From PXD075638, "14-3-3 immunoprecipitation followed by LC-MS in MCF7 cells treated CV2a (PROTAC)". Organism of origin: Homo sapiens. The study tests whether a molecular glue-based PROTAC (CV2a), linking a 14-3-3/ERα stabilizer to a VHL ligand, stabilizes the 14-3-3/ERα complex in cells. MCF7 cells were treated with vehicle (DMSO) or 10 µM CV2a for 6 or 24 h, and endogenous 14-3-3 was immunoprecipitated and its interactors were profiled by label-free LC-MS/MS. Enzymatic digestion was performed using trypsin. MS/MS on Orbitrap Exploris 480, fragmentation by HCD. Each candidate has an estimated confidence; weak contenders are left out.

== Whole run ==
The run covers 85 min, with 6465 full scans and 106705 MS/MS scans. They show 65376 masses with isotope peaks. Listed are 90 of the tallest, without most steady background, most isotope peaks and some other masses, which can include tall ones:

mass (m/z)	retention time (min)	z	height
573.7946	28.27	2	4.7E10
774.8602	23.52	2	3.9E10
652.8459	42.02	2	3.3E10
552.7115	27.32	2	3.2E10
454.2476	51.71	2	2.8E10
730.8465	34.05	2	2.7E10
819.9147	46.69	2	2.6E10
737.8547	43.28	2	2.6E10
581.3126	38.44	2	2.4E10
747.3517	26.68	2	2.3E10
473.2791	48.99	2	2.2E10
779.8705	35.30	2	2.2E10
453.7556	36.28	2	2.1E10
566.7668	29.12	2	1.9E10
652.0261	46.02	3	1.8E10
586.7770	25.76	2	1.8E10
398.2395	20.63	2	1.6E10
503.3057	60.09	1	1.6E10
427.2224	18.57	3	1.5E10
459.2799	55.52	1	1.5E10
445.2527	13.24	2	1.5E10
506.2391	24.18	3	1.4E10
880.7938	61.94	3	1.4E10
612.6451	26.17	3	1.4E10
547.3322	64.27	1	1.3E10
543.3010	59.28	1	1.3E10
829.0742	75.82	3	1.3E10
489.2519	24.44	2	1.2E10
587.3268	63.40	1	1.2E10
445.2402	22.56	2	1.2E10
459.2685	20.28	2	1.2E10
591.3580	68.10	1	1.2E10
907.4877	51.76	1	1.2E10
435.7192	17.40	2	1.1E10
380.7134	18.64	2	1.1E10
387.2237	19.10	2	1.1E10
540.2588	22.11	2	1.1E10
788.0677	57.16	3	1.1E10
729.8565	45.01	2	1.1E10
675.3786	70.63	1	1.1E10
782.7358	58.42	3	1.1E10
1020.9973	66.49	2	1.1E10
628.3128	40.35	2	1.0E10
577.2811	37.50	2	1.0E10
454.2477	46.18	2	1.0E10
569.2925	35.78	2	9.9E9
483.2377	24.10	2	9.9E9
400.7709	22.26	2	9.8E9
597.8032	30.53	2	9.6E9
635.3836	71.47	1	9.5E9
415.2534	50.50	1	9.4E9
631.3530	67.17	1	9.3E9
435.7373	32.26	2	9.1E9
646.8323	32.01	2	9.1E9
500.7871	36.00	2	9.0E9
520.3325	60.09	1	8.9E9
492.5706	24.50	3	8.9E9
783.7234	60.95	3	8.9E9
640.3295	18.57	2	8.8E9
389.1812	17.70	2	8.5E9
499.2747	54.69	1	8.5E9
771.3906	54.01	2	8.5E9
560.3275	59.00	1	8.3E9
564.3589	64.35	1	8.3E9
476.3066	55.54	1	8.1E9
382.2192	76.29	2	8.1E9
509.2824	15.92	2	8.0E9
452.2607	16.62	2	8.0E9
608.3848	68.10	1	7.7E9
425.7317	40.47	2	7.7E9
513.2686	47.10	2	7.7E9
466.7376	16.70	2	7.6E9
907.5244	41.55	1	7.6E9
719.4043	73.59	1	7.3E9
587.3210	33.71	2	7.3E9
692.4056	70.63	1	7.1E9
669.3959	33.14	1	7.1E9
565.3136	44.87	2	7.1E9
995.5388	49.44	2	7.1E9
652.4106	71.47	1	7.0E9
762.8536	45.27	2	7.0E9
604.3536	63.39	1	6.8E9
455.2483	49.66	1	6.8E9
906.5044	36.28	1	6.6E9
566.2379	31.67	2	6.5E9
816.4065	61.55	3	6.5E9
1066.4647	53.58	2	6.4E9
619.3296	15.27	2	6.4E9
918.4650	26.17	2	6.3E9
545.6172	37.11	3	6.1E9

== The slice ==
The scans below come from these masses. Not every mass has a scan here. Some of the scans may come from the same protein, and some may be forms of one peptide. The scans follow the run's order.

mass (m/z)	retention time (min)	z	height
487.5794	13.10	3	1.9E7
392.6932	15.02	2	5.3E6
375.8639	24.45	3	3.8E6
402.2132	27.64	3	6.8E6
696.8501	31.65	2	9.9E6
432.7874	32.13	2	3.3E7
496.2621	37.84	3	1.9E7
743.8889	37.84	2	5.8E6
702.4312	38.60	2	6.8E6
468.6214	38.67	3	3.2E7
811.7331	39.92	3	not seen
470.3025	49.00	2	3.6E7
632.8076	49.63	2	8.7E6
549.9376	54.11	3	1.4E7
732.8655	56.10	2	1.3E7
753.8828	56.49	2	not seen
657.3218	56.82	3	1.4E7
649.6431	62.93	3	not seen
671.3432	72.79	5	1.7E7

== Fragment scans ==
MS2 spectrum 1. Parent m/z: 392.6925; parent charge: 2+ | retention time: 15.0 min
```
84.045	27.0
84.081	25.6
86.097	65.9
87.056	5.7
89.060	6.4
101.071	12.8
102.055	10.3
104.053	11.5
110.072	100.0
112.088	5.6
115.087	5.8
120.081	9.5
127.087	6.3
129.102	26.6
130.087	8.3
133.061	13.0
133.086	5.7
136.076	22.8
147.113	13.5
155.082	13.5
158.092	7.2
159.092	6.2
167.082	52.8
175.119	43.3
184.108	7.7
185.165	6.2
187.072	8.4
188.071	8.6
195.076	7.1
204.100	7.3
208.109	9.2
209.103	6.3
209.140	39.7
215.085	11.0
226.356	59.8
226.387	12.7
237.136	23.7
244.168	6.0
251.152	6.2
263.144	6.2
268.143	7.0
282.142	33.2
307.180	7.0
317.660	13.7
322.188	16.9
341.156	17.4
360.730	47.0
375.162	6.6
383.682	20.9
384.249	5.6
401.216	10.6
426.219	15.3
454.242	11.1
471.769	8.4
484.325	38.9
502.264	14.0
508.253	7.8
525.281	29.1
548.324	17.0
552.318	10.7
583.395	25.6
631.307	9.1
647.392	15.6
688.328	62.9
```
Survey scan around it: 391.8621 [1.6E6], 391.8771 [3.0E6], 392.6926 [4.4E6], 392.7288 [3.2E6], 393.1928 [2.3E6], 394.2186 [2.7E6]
Peak annotations: 84.045 is imm. Q-NH3 | 86.097 is imm. L/I | 87.056 is imm. N | 101.071 is a1 | 104.053 is imm. M | 110.072 is imm. H | 133.061 is y1 | 187.072 is y2-NH3 | 204.100 is y2 | 263.144 is y5++ | 282.142 is b5-H2O++ | 317.660 is b6-H2O++ | 322.188 is internal-ALH | 341.156 is y3 | 383.682 is precursor-H2O++ | 426.219 is b4-H2O | 454.242 is y4 | 508.253 is y5-NH3 | 525.281 is y5
Potential peptides:
1) QMALHAN	0.95

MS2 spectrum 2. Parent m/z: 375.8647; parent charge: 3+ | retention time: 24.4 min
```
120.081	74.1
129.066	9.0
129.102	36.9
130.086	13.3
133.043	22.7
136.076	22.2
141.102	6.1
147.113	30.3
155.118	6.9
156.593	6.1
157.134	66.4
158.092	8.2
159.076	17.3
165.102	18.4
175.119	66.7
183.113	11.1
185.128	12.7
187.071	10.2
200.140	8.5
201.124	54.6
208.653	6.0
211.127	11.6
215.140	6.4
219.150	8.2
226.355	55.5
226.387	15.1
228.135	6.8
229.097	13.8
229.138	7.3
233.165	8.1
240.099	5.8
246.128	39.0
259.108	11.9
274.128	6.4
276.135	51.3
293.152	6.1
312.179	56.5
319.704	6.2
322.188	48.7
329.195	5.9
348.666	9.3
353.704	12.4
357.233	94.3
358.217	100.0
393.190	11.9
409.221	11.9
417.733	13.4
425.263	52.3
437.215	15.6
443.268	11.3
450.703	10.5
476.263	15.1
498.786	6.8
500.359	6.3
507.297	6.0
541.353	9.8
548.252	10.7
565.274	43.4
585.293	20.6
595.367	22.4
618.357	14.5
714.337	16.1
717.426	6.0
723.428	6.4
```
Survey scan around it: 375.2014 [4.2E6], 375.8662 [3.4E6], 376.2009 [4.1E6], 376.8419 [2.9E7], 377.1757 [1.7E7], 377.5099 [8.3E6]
Peak annotations: 133.043 is a1 | 156.593 is y2++ | 158.092 is y1-NH3 | 175.119 is y1 | 246.128 is a2 | 312.179 is y2 | 353.704 is y6-NH3++ | 417.733 is y7-H2O++ | 425.263 is y3 | 595.367 is y5 | 723.428 is y6
Potential peptides:
1) C(+57.02)LEQGLIHR	0.98

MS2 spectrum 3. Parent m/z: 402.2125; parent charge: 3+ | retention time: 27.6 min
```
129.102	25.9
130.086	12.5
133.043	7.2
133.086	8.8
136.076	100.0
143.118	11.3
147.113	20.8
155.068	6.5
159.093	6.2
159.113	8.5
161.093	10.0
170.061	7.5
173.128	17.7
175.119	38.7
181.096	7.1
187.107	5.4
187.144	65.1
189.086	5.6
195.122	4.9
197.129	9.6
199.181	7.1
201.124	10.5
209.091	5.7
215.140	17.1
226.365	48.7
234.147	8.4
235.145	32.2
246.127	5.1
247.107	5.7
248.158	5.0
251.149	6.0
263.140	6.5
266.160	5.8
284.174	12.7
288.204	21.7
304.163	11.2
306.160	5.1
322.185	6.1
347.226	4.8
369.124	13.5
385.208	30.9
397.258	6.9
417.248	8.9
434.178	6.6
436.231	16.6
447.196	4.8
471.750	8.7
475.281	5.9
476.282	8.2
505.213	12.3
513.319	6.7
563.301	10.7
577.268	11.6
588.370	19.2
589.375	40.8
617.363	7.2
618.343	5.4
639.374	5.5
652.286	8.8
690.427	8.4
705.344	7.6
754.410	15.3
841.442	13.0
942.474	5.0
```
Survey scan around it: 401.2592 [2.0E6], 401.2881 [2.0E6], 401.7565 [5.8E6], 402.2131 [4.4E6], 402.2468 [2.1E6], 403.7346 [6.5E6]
Peak annotations: 129.102 is y1-H2O | 130.086 is y1-NH3 | 136.076 is imm. Y | 147.113 is y1 | 235.145 is a2 | 263.140 is b2 | 266.160 is y2-H2O | 284.174 is y2 | 397.258 is y3 | 471.750 is y8++ | 639.374 is y5 | 754.410 is y6 | 841.442 is y7
Potential peptides:
1) YVTSDELLHK	0.99

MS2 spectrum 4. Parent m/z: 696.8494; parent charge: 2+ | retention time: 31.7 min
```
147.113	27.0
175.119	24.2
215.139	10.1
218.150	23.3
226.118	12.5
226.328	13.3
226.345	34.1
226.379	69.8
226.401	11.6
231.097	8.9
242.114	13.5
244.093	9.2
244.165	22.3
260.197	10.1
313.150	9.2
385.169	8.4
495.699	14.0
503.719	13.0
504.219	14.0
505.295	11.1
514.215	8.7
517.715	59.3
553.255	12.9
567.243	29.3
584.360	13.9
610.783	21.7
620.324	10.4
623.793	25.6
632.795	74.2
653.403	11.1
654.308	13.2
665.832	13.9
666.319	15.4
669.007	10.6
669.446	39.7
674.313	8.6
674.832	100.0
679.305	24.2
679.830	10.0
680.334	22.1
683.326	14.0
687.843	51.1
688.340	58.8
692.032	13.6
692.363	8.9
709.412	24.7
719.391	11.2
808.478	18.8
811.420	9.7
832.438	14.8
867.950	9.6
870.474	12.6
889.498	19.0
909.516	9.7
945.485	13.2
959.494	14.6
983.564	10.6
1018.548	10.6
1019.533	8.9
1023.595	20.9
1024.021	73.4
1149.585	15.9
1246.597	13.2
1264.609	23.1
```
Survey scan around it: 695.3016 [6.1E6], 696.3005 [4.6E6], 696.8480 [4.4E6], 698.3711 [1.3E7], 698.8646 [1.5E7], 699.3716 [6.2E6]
Peak annotations: 147.113 is y1 | 218.150 is y2 | 226.118 is b2-H2O | 504.219 is b4 | 505.295 is y5 | 620.324 is y6 | 623.793 is b12++ | 674.313 is b6 | 687.843 is precursor-H2O++ | 688.340 is precursor-NH3++ | 719.391 is y7 | 889.498 is y9 | 1018.548 is y10 | 1149.585 is y11 | 1246.597 is b12 | 1264.609 is y12
Potential peptides:
1) KDMEGLVDTSVAK	0.90

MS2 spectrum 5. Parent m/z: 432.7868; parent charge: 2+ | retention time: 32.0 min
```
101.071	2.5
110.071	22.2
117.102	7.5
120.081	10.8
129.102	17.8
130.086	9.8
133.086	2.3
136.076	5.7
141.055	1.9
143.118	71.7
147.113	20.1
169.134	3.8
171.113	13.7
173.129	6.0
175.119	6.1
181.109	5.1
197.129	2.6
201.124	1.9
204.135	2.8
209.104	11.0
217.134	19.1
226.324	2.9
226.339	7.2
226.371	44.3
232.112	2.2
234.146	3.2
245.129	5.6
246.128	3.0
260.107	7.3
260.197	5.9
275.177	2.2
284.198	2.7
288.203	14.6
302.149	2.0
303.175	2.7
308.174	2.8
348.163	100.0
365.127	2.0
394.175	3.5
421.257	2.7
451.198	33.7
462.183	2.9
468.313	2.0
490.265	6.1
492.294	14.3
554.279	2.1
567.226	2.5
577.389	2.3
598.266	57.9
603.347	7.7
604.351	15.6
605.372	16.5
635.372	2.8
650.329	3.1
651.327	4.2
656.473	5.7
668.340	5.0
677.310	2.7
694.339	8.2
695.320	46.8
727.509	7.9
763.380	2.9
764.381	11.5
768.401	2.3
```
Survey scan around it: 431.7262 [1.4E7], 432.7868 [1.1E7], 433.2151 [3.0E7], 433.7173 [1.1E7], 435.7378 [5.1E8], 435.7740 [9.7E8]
Peak annotations: 110.071 is imm. H | 129.102 is y1-H2O | 130.086 is y1-NH3 | 147.113 is y1 | 181.109 is a2 | 209.104 is b2 | 260.197 is y2 | 308.174 is b3 | 421.257 is b4 | 492.294 is b5 | 605.372 is b6 | 656.473 is y6 | 727.509 is y7
Potential peptides:
1) HAVLALLK	0.99
Probable second peptide in the scan: GLPFGC(+57.02)SK, 2+, precursor 433.22. Ions: 171.113 is b2 | 234.146 is y2 | 394.175 is y3 | 451.198 is y4 | 598.266 is y5 | 695.320 is y6

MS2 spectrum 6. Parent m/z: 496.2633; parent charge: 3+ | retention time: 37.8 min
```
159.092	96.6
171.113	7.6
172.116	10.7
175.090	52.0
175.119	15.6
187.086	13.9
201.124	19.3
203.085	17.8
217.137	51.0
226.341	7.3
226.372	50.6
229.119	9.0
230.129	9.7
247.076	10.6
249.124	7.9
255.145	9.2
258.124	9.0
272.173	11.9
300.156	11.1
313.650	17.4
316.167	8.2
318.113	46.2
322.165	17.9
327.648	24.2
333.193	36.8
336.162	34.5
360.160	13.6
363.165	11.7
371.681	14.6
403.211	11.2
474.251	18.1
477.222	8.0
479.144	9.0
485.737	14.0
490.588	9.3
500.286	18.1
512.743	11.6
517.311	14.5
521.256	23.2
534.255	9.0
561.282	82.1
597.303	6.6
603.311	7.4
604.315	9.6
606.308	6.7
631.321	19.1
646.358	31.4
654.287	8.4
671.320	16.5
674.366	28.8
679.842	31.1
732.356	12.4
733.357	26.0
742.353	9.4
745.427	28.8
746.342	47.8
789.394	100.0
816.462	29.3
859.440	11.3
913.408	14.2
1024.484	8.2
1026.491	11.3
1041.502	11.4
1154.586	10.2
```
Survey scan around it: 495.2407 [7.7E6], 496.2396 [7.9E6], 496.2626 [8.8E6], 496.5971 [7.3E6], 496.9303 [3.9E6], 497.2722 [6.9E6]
Peak annotations: 159.092 is imm. W | 300.156 is internal-AVE | 316.167 is y2-NH3 | 327.648 is b5-NH3++ | 333.193 is y2 | 336.162 is b5++ | 363.165 is b6-NH3++ | 371.681 is b6++ | 477.222 is b8-NH3++ | 485.737 is b8++ | 490.588 is precursor-NH3+++ | 500.286 is y4-NH3 | 512.743 is b9-NH3++ | 517.311 is y4 | 521.256 is b9++ | 534.255 is b4 | 597.303 is y10-H2O++ | 606.308 is y10++ | 646.358 is y5 | 654.287 is b5-NH3 | 671.320 is b5 | 679.842 is y11++ | 742.353 is b6 | 745.427 is y6 | 816.462 is y7 | 1024.484 is b9-NH3 | 1041.502 is b9 | 1154.586 is b10
Potential peptides:
1) KFEEHAVEALWK	0.99

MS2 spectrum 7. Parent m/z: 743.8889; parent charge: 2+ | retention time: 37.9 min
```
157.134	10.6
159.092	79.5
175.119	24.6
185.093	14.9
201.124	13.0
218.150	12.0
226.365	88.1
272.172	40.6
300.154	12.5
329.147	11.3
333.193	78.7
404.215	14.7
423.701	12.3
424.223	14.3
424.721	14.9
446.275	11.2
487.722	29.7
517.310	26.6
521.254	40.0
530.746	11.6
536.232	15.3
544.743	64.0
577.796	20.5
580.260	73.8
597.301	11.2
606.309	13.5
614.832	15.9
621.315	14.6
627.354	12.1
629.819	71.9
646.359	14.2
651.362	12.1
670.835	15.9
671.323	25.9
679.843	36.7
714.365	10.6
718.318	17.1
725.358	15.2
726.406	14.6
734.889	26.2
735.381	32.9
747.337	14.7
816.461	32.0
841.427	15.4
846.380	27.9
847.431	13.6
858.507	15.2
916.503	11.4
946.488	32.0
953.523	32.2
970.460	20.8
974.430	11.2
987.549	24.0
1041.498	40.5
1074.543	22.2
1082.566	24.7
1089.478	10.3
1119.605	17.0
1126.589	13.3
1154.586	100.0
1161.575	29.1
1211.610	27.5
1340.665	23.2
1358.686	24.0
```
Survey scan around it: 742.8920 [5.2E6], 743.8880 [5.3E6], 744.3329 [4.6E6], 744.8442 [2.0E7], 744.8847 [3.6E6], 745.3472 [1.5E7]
Same neutral mass as scan 6, in a different charge state and at about the same time. The peaks in common include scan 6's b9++, b10, y2, y4, y5, y7, y10++ and y11++.
Peak annotations: 159.092 is imm. W | 300.154 is internal-AVE | 333.193 is y2 | 446.275 is y3 | 517.310 is y4 | 521.254 is b9++ | 577.796 is b10++ | 597.301 is y10-H2O++ | 606.309 is y10++ | 646.359 is y5 | 670.835 is b11++ | 671.323 is b5 | 679.843 is y11++ | 734.889 is precursor-H2O++ | 735.381 is precursor-NH3++ | 816.461 is y7 | 841.427 is b7 | 953.523 is y8 | 970.460 is b8 | 1041.498 is b9 | 1082.566 is y9 | 1126.589 is a10 | 1154.586 is b10 | 1211.610 is y10 | 1340.665 is b11 | 1358.686 is y11
Potential peptides:
1) KFEEHAVEALWK	0.99

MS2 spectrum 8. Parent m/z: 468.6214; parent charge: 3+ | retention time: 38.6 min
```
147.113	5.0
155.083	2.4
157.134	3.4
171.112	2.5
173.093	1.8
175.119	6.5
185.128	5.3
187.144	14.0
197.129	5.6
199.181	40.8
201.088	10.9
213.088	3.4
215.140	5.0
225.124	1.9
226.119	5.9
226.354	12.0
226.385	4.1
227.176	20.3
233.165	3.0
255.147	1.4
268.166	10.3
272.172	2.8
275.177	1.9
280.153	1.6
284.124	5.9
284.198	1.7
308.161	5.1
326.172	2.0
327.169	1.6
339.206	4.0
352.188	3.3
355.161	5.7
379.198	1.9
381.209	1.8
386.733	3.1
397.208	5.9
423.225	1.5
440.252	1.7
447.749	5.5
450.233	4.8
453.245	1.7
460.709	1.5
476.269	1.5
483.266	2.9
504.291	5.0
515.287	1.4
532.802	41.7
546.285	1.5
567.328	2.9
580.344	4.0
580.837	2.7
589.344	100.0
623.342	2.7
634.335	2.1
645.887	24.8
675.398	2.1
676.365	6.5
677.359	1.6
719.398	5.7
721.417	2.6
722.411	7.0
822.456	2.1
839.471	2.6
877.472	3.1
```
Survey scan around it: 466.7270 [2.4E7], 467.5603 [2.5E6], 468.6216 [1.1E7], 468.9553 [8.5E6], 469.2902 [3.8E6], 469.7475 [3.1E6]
Peak annotations: 171.112 is internal-LG | 175.119 is y1 | 199.181 is a2 | 227.176 is b2 | 255.147 is y2-NH3 | 272.172 is y2 | 284.198 is internal-LLG | 447.749 is y8++ | 483.266 is y4 | 504.291 is y9++ | 532.802 is y10++ | 580.344 is y11-H2O++ | 589.344 is y11++ | 645.887 is y12++ | 719.398 is y6-NH3 | 877.472 is y8-NH3
Potential peptides:
1) ILLGLGTPRPNPR	0.99

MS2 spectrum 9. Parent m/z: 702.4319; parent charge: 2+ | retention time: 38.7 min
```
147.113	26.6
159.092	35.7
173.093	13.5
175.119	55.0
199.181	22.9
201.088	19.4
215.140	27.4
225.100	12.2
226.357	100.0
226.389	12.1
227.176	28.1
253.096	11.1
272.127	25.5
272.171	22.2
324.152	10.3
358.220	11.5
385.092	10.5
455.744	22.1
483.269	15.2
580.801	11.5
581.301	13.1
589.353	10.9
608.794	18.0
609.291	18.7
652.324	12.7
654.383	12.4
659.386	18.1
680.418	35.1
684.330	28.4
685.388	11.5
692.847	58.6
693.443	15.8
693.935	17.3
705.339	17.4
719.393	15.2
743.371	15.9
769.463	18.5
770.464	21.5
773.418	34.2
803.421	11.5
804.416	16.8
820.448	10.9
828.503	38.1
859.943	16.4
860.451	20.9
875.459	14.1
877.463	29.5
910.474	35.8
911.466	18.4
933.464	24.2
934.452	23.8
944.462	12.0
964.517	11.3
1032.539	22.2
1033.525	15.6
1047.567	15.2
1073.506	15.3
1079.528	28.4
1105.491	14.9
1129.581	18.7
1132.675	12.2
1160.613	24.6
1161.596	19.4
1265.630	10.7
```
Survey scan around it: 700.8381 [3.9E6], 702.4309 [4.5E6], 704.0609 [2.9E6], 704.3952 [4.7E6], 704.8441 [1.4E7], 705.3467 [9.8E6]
Same neutral mass as scan 8, at another charge and at about the same time. Shared peaks include scan 8's b2, y1, y2, y4 and y11++.
Peak annotations: 175.119 is y1 | 199.181 is a2 | 227.176 is b2 | 272.171 is y2 | 483.269 is y4 | 589.353 is y11++ | 719.393 is y6-NH3 | 820.448 is y7-NH3 | 877.463 is y8-NH3 | 1047.567 is y10-NH3 | 1132.675 is b11
Potential peptides:
1) ILLGLGTPRPNPR	0.90

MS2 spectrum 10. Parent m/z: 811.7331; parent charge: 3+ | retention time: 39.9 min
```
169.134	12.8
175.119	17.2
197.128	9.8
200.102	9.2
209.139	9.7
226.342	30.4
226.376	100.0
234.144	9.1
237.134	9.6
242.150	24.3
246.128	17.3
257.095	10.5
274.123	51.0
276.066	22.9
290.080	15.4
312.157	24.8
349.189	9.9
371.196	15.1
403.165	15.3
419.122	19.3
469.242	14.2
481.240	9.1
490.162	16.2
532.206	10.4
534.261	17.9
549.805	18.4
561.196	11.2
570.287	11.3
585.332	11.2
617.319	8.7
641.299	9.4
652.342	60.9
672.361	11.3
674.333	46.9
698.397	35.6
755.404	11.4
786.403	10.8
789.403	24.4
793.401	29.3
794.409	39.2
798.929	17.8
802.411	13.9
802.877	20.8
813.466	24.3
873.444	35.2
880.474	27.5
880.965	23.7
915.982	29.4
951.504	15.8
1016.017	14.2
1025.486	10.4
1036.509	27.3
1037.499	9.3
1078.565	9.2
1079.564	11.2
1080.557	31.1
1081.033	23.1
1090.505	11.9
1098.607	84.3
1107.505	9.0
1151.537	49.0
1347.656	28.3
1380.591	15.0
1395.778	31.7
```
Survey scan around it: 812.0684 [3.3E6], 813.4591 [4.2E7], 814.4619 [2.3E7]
Peak annotations: 234.144 is y2 | 246.128 is a2 | 274.123 is b2 | 403.165 is b3 | 419.122 is internal-C(+57.02)EE | 490.162 is internal-C(+57.02)EEA | 532.206 is b4 | 549.805 is y10++ | 652.342 is y6 | 698.397 is y13++ | 755.404 is y14++ | 789.403 is y7 | 798.929 is y15++ | 880.474 is y16++ | 915.982 is y17++ | 951.504 is y18++ | 1016.017 is y19++ | 1080.557 is y20++ | 1098.607 is y10 | 1151.537 is y21-H2O++ | 1395.778 is y13
Potential peptides:
1) IC(+57.02)EEAAYSNPSLPLVHPPSHSK	0.99
Probable second peptide in the scan: C(+57.02)DPVDYSNSPEALR, 2+, precursor 811.86. Ions: 175.119 is y1 | 276.066 is b2 | 585.332 is y5 | 873.444 is y8 | 1036.509 is y9 | 1347.656 is y12

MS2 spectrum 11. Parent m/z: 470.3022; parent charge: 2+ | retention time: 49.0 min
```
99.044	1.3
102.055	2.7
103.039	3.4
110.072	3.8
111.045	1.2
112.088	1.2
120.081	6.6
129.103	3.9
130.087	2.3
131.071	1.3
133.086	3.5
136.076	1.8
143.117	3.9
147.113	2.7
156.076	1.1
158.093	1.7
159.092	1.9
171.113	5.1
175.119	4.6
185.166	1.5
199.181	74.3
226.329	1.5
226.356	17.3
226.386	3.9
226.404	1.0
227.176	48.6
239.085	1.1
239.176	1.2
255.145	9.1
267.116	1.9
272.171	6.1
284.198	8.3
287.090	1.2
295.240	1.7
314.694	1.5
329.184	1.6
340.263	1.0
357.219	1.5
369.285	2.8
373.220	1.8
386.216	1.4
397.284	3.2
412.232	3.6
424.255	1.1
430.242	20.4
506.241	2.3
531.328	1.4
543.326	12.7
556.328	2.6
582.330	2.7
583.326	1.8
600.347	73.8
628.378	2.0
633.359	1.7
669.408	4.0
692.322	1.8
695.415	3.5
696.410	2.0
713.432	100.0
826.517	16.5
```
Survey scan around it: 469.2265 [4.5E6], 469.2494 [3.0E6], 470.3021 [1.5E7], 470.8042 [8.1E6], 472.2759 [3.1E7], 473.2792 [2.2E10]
Relative to scan 8, the neutral mass is about 464.25 Da lighter. Shared peaks include scan 8's b2, y1 and y2. Shifted by that mass, divided by the ion's charge: that scan's y11++ to 357.219 (y7++ here).
Peak annotations: 112.088 is imm. R-NH3 | 143.117 is internal-LG-CO | 158.093 is y1-NH3 | 171.113 is internal-LG | 175.119 is y1 | 199.181 is a2 | 227.176 is b2 | 255.145 is y2-NH3 | 272.171 is y2 | 284.198 is internal-LLG | 329.184 is internal-GLGT | 340.263 is b3 | 357.219 is y7++ | 369.285 is a4 | 373.220 is y3 | 397.284 is b4 | 412.232 is y4-H2O | 430.242 is y4 | 543.326 is y5 | 583.326 is y6-NH3 | 600.347 is y6 | 695.415 is y7-H2O | 696.410 is y7-NH3 | 713.432 is y7 | 826.517 is y8
Potential peptides:
1) ILLGLGTPR	0.99

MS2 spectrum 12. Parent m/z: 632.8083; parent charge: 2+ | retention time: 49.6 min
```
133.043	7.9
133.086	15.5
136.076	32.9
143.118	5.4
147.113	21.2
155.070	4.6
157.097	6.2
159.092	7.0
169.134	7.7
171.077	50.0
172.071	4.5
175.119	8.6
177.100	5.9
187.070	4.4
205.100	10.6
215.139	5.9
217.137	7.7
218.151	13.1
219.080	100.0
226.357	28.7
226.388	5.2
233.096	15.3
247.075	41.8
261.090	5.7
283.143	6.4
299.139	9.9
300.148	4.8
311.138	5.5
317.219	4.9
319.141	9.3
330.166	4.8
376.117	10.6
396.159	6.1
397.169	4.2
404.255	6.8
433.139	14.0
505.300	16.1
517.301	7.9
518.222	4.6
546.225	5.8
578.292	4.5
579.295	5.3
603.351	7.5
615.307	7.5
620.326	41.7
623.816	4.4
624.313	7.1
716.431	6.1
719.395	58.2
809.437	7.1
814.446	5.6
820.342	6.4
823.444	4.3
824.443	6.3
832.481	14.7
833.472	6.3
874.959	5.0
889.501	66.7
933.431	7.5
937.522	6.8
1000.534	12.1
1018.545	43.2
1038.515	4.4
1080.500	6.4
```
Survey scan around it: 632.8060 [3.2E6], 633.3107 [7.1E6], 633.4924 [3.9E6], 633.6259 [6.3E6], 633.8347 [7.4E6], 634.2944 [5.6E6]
Compared with scan 4, the neutral mass is about 128.08 Da lighter. The peaks in common include that scan's y1, y2, y5, y6, y7, y9 and y10. Moved by the same mass: that scan's b6 to 546.225 (b5 here).
Peak annotations: 147.113 is y1 | 187.070 is internal-EG | 218.151 is y2 | 219.080 is a2 | 233.096 is internal-ME-CO | 247.075 is b2 | 261.090 is internal-ME | 317.219 is y3 | 376.117 is b3 | 404.255 is y4 | 433.139 is b4 | 505.300 is y5 | 546.225 is b5 | 620.326 is y6 | 719.395 is y7 | 832.481 is y8 | 889.501 is y9 | 1000.534 is y10-H2O | 1018.545 is y10
Potential peptides:
1) DMEGLVDTSVAK	0.99

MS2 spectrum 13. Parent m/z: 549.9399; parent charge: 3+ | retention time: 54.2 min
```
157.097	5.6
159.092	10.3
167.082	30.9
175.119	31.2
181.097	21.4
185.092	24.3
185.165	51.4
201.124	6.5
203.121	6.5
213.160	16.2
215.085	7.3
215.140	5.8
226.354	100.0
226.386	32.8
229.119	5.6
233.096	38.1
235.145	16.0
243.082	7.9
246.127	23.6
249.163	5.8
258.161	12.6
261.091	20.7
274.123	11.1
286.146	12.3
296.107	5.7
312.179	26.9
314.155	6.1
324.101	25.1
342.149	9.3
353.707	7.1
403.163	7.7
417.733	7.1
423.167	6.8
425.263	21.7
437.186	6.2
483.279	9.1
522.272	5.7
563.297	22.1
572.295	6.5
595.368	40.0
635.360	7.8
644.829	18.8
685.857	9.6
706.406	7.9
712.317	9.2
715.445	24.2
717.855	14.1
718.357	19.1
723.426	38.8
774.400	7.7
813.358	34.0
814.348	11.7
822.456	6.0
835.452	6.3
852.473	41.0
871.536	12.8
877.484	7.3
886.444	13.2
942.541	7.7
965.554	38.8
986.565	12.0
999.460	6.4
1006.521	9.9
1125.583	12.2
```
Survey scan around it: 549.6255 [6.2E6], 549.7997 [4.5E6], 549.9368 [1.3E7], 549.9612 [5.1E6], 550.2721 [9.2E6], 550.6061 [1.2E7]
Relative to scan 2, the neutral mass is about 522.23 Da heavier. The peaks in common include scan 2's y1, y2, y3, y5 and y6.
Peak annotations: 175.119 is y1 | 233.096 is a2 | 243.082 is b2-H2O | 261.091 is b2 | 312.179 is y2 | 342.149 is b3-H2O | 353.707 is y6-NH3++ | 403.163 is internal-C(+57.02)LE | 417.733 is y7-H2O++ | 423.167 is internal-VYC(+57.02) | 425.263 is y3 | 437.186 is internal-YC(+57.02)L | 483.279 is y8++ | 563.297 is y9++ | 595.368 is y5 | 644.829 is y10++ | 706.406 is y6-NH3 | 723.426 is y6 | 835.452 is y7-NH3 | 852.473 is y7 | 965.554 is y8 | 1125.583 is y9
Potential peptides:
1) EMVYC(+57.02)LEQGLIHR	0.99

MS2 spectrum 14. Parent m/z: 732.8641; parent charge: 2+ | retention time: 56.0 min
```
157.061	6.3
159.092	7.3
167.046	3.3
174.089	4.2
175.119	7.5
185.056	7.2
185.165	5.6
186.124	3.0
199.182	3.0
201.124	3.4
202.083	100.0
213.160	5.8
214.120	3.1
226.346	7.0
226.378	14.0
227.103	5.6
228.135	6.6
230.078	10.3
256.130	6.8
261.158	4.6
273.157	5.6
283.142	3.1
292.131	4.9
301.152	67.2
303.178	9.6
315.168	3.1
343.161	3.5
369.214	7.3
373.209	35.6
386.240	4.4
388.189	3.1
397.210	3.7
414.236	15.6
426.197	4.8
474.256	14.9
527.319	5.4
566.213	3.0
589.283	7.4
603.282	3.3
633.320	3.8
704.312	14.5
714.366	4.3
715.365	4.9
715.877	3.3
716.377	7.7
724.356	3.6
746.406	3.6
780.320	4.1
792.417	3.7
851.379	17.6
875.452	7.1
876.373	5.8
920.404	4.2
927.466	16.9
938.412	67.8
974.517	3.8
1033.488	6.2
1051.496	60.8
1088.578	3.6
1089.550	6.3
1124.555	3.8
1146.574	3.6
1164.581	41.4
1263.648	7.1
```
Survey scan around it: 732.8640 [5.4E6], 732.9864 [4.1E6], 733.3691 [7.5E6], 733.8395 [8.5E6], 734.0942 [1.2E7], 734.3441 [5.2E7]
Peak annotations: 174.089 is a2 | 185.056 is b2-NH3 | 185.165 is internal-VL-CO | 186.124 is internal-NV-CO | 201.124 is internal-LS | 202.083 is b2 | 213.160 is internal-VL | 214.120 is internal-NV | 227.103 is internal-PE | 273.157 is a3 | 283.142 is b3-H2O | 301.152 is b3 | 373.209 is y3 | 386.240 is a4 | 397.210 is b4-NH3 | 414.236 is b4 | 426.197 is y7++ | 474.256 is y4 | 527.319 is b5 | 589.283 is y5 | 704.312 is y6 | 724.356 is precursor-NH3++ | 851.379 is y7 | 920.404 is y8-H2O | 938.412 is y8 | 1033.488 is y9-H2O | 1051.496 is y9 | 1146.574 is y10-H2O | 1164.581 is y10 | 1263.648 is y11
Potential peptides:
1) SNVLLSFDDTPEK	0.99

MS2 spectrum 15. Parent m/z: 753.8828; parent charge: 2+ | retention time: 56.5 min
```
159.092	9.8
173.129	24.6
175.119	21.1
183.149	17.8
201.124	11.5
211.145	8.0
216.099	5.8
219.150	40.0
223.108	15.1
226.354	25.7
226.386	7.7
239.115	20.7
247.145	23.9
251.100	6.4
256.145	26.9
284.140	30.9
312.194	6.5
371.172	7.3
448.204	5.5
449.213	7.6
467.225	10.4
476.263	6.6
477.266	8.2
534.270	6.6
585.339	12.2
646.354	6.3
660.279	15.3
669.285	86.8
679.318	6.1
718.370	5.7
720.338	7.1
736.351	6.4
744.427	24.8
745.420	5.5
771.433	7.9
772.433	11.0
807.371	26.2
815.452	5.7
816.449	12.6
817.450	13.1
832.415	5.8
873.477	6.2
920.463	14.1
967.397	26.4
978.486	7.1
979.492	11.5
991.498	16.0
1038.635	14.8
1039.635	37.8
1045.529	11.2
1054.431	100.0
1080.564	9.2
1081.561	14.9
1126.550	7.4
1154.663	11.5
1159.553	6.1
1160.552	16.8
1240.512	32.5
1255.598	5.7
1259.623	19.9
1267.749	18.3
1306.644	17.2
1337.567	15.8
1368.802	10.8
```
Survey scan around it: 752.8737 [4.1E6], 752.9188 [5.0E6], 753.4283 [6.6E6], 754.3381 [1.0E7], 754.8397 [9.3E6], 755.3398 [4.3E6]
Peak annotations: 173.129 is a2 | 175.119 is y1 | 201.124 is b2 | 679.318 is y6 | 807.371 is y7 | 920.463 is y8 | 991.498 is y9 | 1306.644 is y12
Potential peptides:
1) TVSDLALQNAFGDR	0.90
Probable second peptide in the scan: GLPWSC(+57.02)SADEVMR, 2+, precursor 754.34. Ions: 534.270 is y4 | 720.338 is y6 | 967.397 is y8 | 1054.431 is y9 | 1240.512 is y10 | 1337.567 is y11

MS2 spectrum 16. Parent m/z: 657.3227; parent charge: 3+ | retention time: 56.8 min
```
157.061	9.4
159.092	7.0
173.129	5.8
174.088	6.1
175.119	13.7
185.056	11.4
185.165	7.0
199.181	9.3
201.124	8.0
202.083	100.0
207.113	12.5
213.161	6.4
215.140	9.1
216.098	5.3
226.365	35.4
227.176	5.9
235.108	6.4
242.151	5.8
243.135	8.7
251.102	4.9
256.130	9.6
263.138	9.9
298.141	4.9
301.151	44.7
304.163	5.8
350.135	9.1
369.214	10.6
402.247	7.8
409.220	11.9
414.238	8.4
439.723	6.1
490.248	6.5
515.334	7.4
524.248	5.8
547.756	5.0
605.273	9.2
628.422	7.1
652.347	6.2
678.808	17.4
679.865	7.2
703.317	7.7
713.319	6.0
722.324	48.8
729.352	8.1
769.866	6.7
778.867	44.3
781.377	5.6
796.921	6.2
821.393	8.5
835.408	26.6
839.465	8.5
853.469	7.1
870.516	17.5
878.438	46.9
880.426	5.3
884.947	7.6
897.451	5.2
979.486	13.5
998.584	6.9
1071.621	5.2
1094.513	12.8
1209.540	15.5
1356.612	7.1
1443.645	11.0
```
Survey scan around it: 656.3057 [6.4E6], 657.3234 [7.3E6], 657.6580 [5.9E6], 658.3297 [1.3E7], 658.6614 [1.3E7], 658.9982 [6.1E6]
Compared with scan 14, this peptide measures about 505.23 Da heavier. Recurring here: scan 14's b2, b3 and b4. Moved by the same mass: that scan's y3 to 878.438 (y7 here), y4 to 979.486 (y8 here), y5 to 1094.513 (y9 here), y6 to 1209.540 (y10 here), y7 to 1356.612 (y11 here).
Peak annotations: 173.129 is internal-LS-CO | 174.088 is a2 | 175.119 is y1 | 185.056 is b2-NH3 | 185.165 is internal-VL-CO | 199.181 is internal-LL-CO | 201.124 is internal-LS | 202.083 is b2 | 207.113 is internal-SF-CO | 213.161 is internal-VL | 227.176 is internal-LL | 235.108 is internal-SF | 301.151 is b3 | 350.135 is internal-SFD | 409.220 is y3 | 414.238 is b4 | 439.723 is y7++ | 490.248 is y8++ | 524.248 is y4 | 547.756 is y9++ | 605.273 is y10++ | 652.347 is y5 | 678.808 is y11++ | 713.319 is y12-H2O++ | 722.324 is y12++ | 769.866 is y13-H2O++ | 778.867 is y13++ | 835.408 is y14++ | 878.438 is y7 | 884.947 is y15++ | 979.486 is y8 | 1094.513 is y9 | 1209.540 is y10 | 1356.612 is y11 | 1443.645 is y12
Potential peptides:
1) SNVLLSFDDTPEKDSFR	0.99

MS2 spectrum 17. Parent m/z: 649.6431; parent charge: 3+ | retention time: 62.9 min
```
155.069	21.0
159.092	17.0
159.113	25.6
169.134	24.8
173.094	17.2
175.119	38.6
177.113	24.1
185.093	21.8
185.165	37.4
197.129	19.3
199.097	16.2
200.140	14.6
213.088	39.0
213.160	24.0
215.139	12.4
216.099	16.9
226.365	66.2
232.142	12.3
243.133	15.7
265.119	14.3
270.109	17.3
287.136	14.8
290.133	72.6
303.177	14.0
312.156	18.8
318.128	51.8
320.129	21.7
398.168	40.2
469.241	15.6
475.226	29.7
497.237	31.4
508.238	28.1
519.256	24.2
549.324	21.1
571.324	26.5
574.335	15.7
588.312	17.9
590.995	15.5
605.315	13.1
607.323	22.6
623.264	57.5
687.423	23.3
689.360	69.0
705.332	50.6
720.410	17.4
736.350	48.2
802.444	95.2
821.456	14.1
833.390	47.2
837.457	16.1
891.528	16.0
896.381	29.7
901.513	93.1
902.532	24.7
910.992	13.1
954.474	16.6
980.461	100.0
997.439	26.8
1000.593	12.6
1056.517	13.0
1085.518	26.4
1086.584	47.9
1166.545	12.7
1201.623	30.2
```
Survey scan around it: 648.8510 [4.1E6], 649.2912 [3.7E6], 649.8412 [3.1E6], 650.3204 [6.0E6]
Peak annotations: 175.119 is y1 | 200.140 is a2 | 508.238 is y4 | 607.323 is b5 | 623.264 is y5 | 720.410 is b6 | 736.350 is y6 | 821.456 is b7 | 896.381 is y7 | 997.439 is y8
Potential peptides:
1) NLHLELTETC(+57.02)LDMMAR	0.99

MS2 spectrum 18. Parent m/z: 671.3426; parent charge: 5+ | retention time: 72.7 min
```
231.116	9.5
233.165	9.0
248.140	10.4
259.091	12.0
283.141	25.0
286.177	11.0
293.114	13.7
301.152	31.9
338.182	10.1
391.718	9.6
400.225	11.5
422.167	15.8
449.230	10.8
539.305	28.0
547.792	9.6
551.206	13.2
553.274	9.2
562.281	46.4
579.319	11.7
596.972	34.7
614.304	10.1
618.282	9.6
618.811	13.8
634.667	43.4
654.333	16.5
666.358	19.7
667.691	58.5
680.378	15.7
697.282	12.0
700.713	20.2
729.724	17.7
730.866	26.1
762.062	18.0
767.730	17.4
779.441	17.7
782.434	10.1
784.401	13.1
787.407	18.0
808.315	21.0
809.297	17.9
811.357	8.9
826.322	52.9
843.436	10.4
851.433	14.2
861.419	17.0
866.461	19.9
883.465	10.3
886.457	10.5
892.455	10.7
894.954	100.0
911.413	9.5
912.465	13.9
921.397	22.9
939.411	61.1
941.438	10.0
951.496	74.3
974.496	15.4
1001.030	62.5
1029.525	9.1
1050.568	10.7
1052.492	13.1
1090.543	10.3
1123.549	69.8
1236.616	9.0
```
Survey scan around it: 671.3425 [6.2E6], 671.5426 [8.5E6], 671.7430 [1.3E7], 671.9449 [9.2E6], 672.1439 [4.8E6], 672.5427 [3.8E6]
Peak annotations: 248.140 is a2 | 259.091 is internal-EE | 283.141 is internal-NSV-H2O | 286.177 is internal-SVV | 293.114 is internal-YE | 301.152 is internal-NSV | 338.182 is internal-LSH | 391.718 is y6++ | 422.167 is b3-NH3 | 449.230 is y7++ | 539.305 is y4 | 553.274 is y9-H2O++ | 562.281 is y9++ | 596.972 is y15+++ | 634.667 is y16+++ | 654.333 is y5 | 667.691 is y17+++ | 697.282 is b5 | 700.713 is y18+++ | 729.724 is y19+++ | 730.866 is y12++ | 767.730 is y20+++ | 782.434 is y6 | 787.407 is y13++ | 808.315 is b6-H2O | 809.297 is b6-NH3 | 826.322 is b6 | 851.433 is y14++ | 894.954 is y15++ | 911.413 is a7 | 921.397 is b7-H2O | 939.411 is b7 | 951.496 is y16++ | 1001.030 is y17++ | 1050.568 is y18++ | 1052.492 is b8 | 1123.549 is y9
Potential peptides:
1) QFYEEELINSVVISQLSHIPEDKDHQVR	0.99
Probable second peptide in the scan: LLHYAGEVTYSVTGFLDK, 3+, precursor 671.68. Ions: 784.401 is b7 | 866.461 is y8 | 883.465 is b8 | 1029.525 is y9

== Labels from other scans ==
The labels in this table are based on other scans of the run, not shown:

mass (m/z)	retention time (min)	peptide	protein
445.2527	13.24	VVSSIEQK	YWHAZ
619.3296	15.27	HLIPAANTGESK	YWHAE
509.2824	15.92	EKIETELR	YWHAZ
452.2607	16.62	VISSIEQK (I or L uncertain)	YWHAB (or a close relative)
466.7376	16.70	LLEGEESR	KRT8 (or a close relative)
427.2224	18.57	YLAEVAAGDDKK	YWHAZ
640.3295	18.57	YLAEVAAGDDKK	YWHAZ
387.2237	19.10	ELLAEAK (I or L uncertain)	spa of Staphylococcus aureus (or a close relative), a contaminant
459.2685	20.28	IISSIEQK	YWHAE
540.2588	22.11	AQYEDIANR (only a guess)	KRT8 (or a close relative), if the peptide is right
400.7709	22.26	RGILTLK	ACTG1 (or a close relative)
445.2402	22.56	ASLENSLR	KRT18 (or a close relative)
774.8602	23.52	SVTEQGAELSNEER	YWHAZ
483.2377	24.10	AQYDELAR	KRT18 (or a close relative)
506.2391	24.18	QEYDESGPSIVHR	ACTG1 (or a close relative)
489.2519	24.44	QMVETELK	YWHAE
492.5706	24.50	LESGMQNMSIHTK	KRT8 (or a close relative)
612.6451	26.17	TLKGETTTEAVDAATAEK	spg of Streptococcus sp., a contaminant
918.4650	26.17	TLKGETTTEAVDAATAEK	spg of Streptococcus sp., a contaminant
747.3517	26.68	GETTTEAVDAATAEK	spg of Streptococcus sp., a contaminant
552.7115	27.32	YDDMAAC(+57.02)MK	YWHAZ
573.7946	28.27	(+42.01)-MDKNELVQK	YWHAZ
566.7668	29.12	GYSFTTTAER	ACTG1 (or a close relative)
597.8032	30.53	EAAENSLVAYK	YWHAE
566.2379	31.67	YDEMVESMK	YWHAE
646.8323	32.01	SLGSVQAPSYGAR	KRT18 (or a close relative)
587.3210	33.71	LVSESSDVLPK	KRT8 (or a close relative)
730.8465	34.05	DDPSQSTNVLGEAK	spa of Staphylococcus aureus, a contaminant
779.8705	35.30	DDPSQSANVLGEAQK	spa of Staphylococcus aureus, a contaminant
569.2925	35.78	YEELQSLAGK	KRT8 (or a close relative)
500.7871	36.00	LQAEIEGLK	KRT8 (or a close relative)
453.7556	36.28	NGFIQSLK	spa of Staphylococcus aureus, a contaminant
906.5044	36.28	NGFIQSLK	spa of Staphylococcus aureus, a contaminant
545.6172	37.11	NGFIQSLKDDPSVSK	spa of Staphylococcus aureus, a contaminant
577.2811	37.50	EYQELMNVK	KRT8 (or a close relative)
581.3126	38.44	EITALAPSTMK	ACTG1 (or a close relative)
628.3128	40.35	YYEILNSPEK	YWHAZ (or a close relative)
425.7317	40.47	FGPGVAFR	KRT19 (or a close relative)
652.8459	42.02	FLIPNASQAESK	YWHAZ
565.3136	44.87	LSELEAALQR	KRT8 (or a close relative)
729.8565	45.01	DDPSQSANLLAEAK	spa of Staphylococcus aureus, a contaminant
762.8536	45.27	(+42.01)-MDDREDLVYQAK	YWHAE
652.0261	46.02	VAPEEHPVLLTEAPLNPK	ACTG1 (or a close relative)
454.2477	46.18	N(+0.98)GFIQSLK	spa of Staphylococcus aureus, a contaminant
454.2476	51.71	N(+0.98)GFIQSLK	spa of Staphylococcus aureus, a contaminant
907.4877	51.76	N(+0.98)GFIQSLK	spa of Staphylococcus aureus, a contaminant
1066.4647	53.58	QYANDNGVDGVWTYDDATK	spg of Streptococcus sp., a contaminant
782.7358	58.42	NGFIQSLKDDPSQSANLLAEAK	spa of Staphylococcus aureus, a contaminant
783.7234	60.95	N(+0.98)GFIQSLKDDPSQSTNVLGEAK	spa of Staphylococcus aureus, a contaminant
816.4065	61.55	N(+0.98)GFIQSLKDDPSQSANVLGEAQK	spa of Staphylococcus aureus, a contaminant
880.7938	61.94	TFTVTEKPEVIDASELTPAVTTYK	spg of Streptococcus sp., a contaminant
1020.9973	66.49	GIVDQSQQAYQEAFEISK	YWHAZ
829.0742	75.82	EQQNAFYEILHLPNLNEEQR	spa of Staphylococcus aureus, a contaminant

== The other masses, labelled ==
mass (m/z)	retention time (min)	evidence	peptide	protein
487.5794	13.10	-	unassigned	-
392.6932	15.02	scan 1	QMALHAN	TSC2
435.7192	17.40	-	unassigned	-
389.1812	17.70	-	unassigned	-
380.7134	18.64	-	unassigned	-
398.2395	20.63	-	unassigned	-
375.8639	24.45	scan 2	C(+57.02)LEQGLIHR	TSC2
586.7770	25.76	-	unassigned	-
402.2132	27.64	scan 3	YVTSDELLHK	PRICKLE2
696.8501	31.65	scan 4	KDMEGLVDTSVAK	TSC2
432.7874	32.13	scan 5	HAVLALLK	TSC2
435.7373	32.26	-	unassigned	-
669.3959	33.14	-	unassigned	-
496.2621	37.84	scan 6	KFEEHAVEALWK	TSC2
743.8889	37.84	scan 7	KFEEHAVEALWK	TSC2
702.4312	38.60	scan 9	ILLGLGTPRPNPR	TSC2
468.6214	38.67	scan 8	ILLGLGTPRPNPR	TSC2
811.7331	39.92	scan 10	IC(+57.02)EEAAYSNPSLPLVHPPSHSK	TSC2
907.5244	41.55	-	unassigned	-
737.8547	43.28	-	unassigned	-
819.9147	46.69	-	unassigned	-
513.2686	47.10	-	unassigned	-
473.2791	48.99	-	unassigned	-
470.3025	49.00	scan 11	ILLGLGTPR	TSC2
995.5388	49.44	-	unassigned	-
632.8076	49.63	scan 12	DMEGLVDTSVAK	TSC2
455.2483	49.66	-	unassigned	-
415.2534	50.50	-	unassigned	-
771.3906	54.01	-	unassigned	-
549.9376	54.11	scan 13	EMVYC(+57.02)LEQGLIHR	TSC2
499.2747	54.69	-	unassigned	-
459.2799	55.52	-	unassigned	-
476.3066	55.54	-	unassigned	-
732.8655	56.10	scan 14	SNVLLSFDDTPEK	TSC2
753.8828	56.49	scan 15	TVSDLALQNAFGDR	PRICKLE2
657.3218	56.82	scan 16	SNVLLSFDDTPEKDSFR	TSC2
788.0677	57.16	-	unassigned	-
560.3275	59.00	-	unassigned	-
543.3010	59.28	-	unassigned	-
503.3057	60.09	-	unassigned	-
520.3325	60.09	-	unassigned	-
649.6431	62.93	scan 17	NLHLELTETC(+57.02)LDMMAR	TSC2
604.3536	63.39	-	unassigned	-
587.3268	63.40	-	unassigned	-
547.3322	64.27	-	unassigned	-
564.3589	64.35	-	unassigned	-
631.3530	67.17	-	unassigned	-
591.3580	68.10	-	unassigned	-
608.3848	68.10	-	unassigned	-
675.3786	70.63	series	probably an ethoxylated polymer, one of a series 44.026 Da apart in neutral mass	-
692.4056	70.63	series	probably an ethoxylated polymer, one of a series 44.026 Da apart in neutral mass	-
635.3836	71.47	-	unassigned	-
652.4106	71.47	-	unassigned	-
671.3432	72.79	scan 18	QFYEEELINSVVISQLSHIPEDKDHQVR	TSC2
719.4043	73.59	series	probably an ethoxylated polymer, one of a series 44.026 Da apart in neutral mass	-
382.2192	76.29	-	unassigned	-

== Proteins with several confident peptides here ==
- Scans 1, 2, 4, 5, 6, 7, 8, 9, 10, 11, 12, 13, 14, 16, 17 and 18: 14 peptides of Tuberin (TSC2, P49815). These scans cover residues 17-29, 72-83, 99-106, 478-505, 787-799, 918-934, 1017-1032, 1689-1701, 1714-1720 and 1754-1775 of its 1807 residues.
- Scans 3 and 15: 2 peptides of Prickle-like protein 2 (PRICKLE2, Q7Z3G6). These scans cover residues 751-764 and 803-812 of its 844 residues.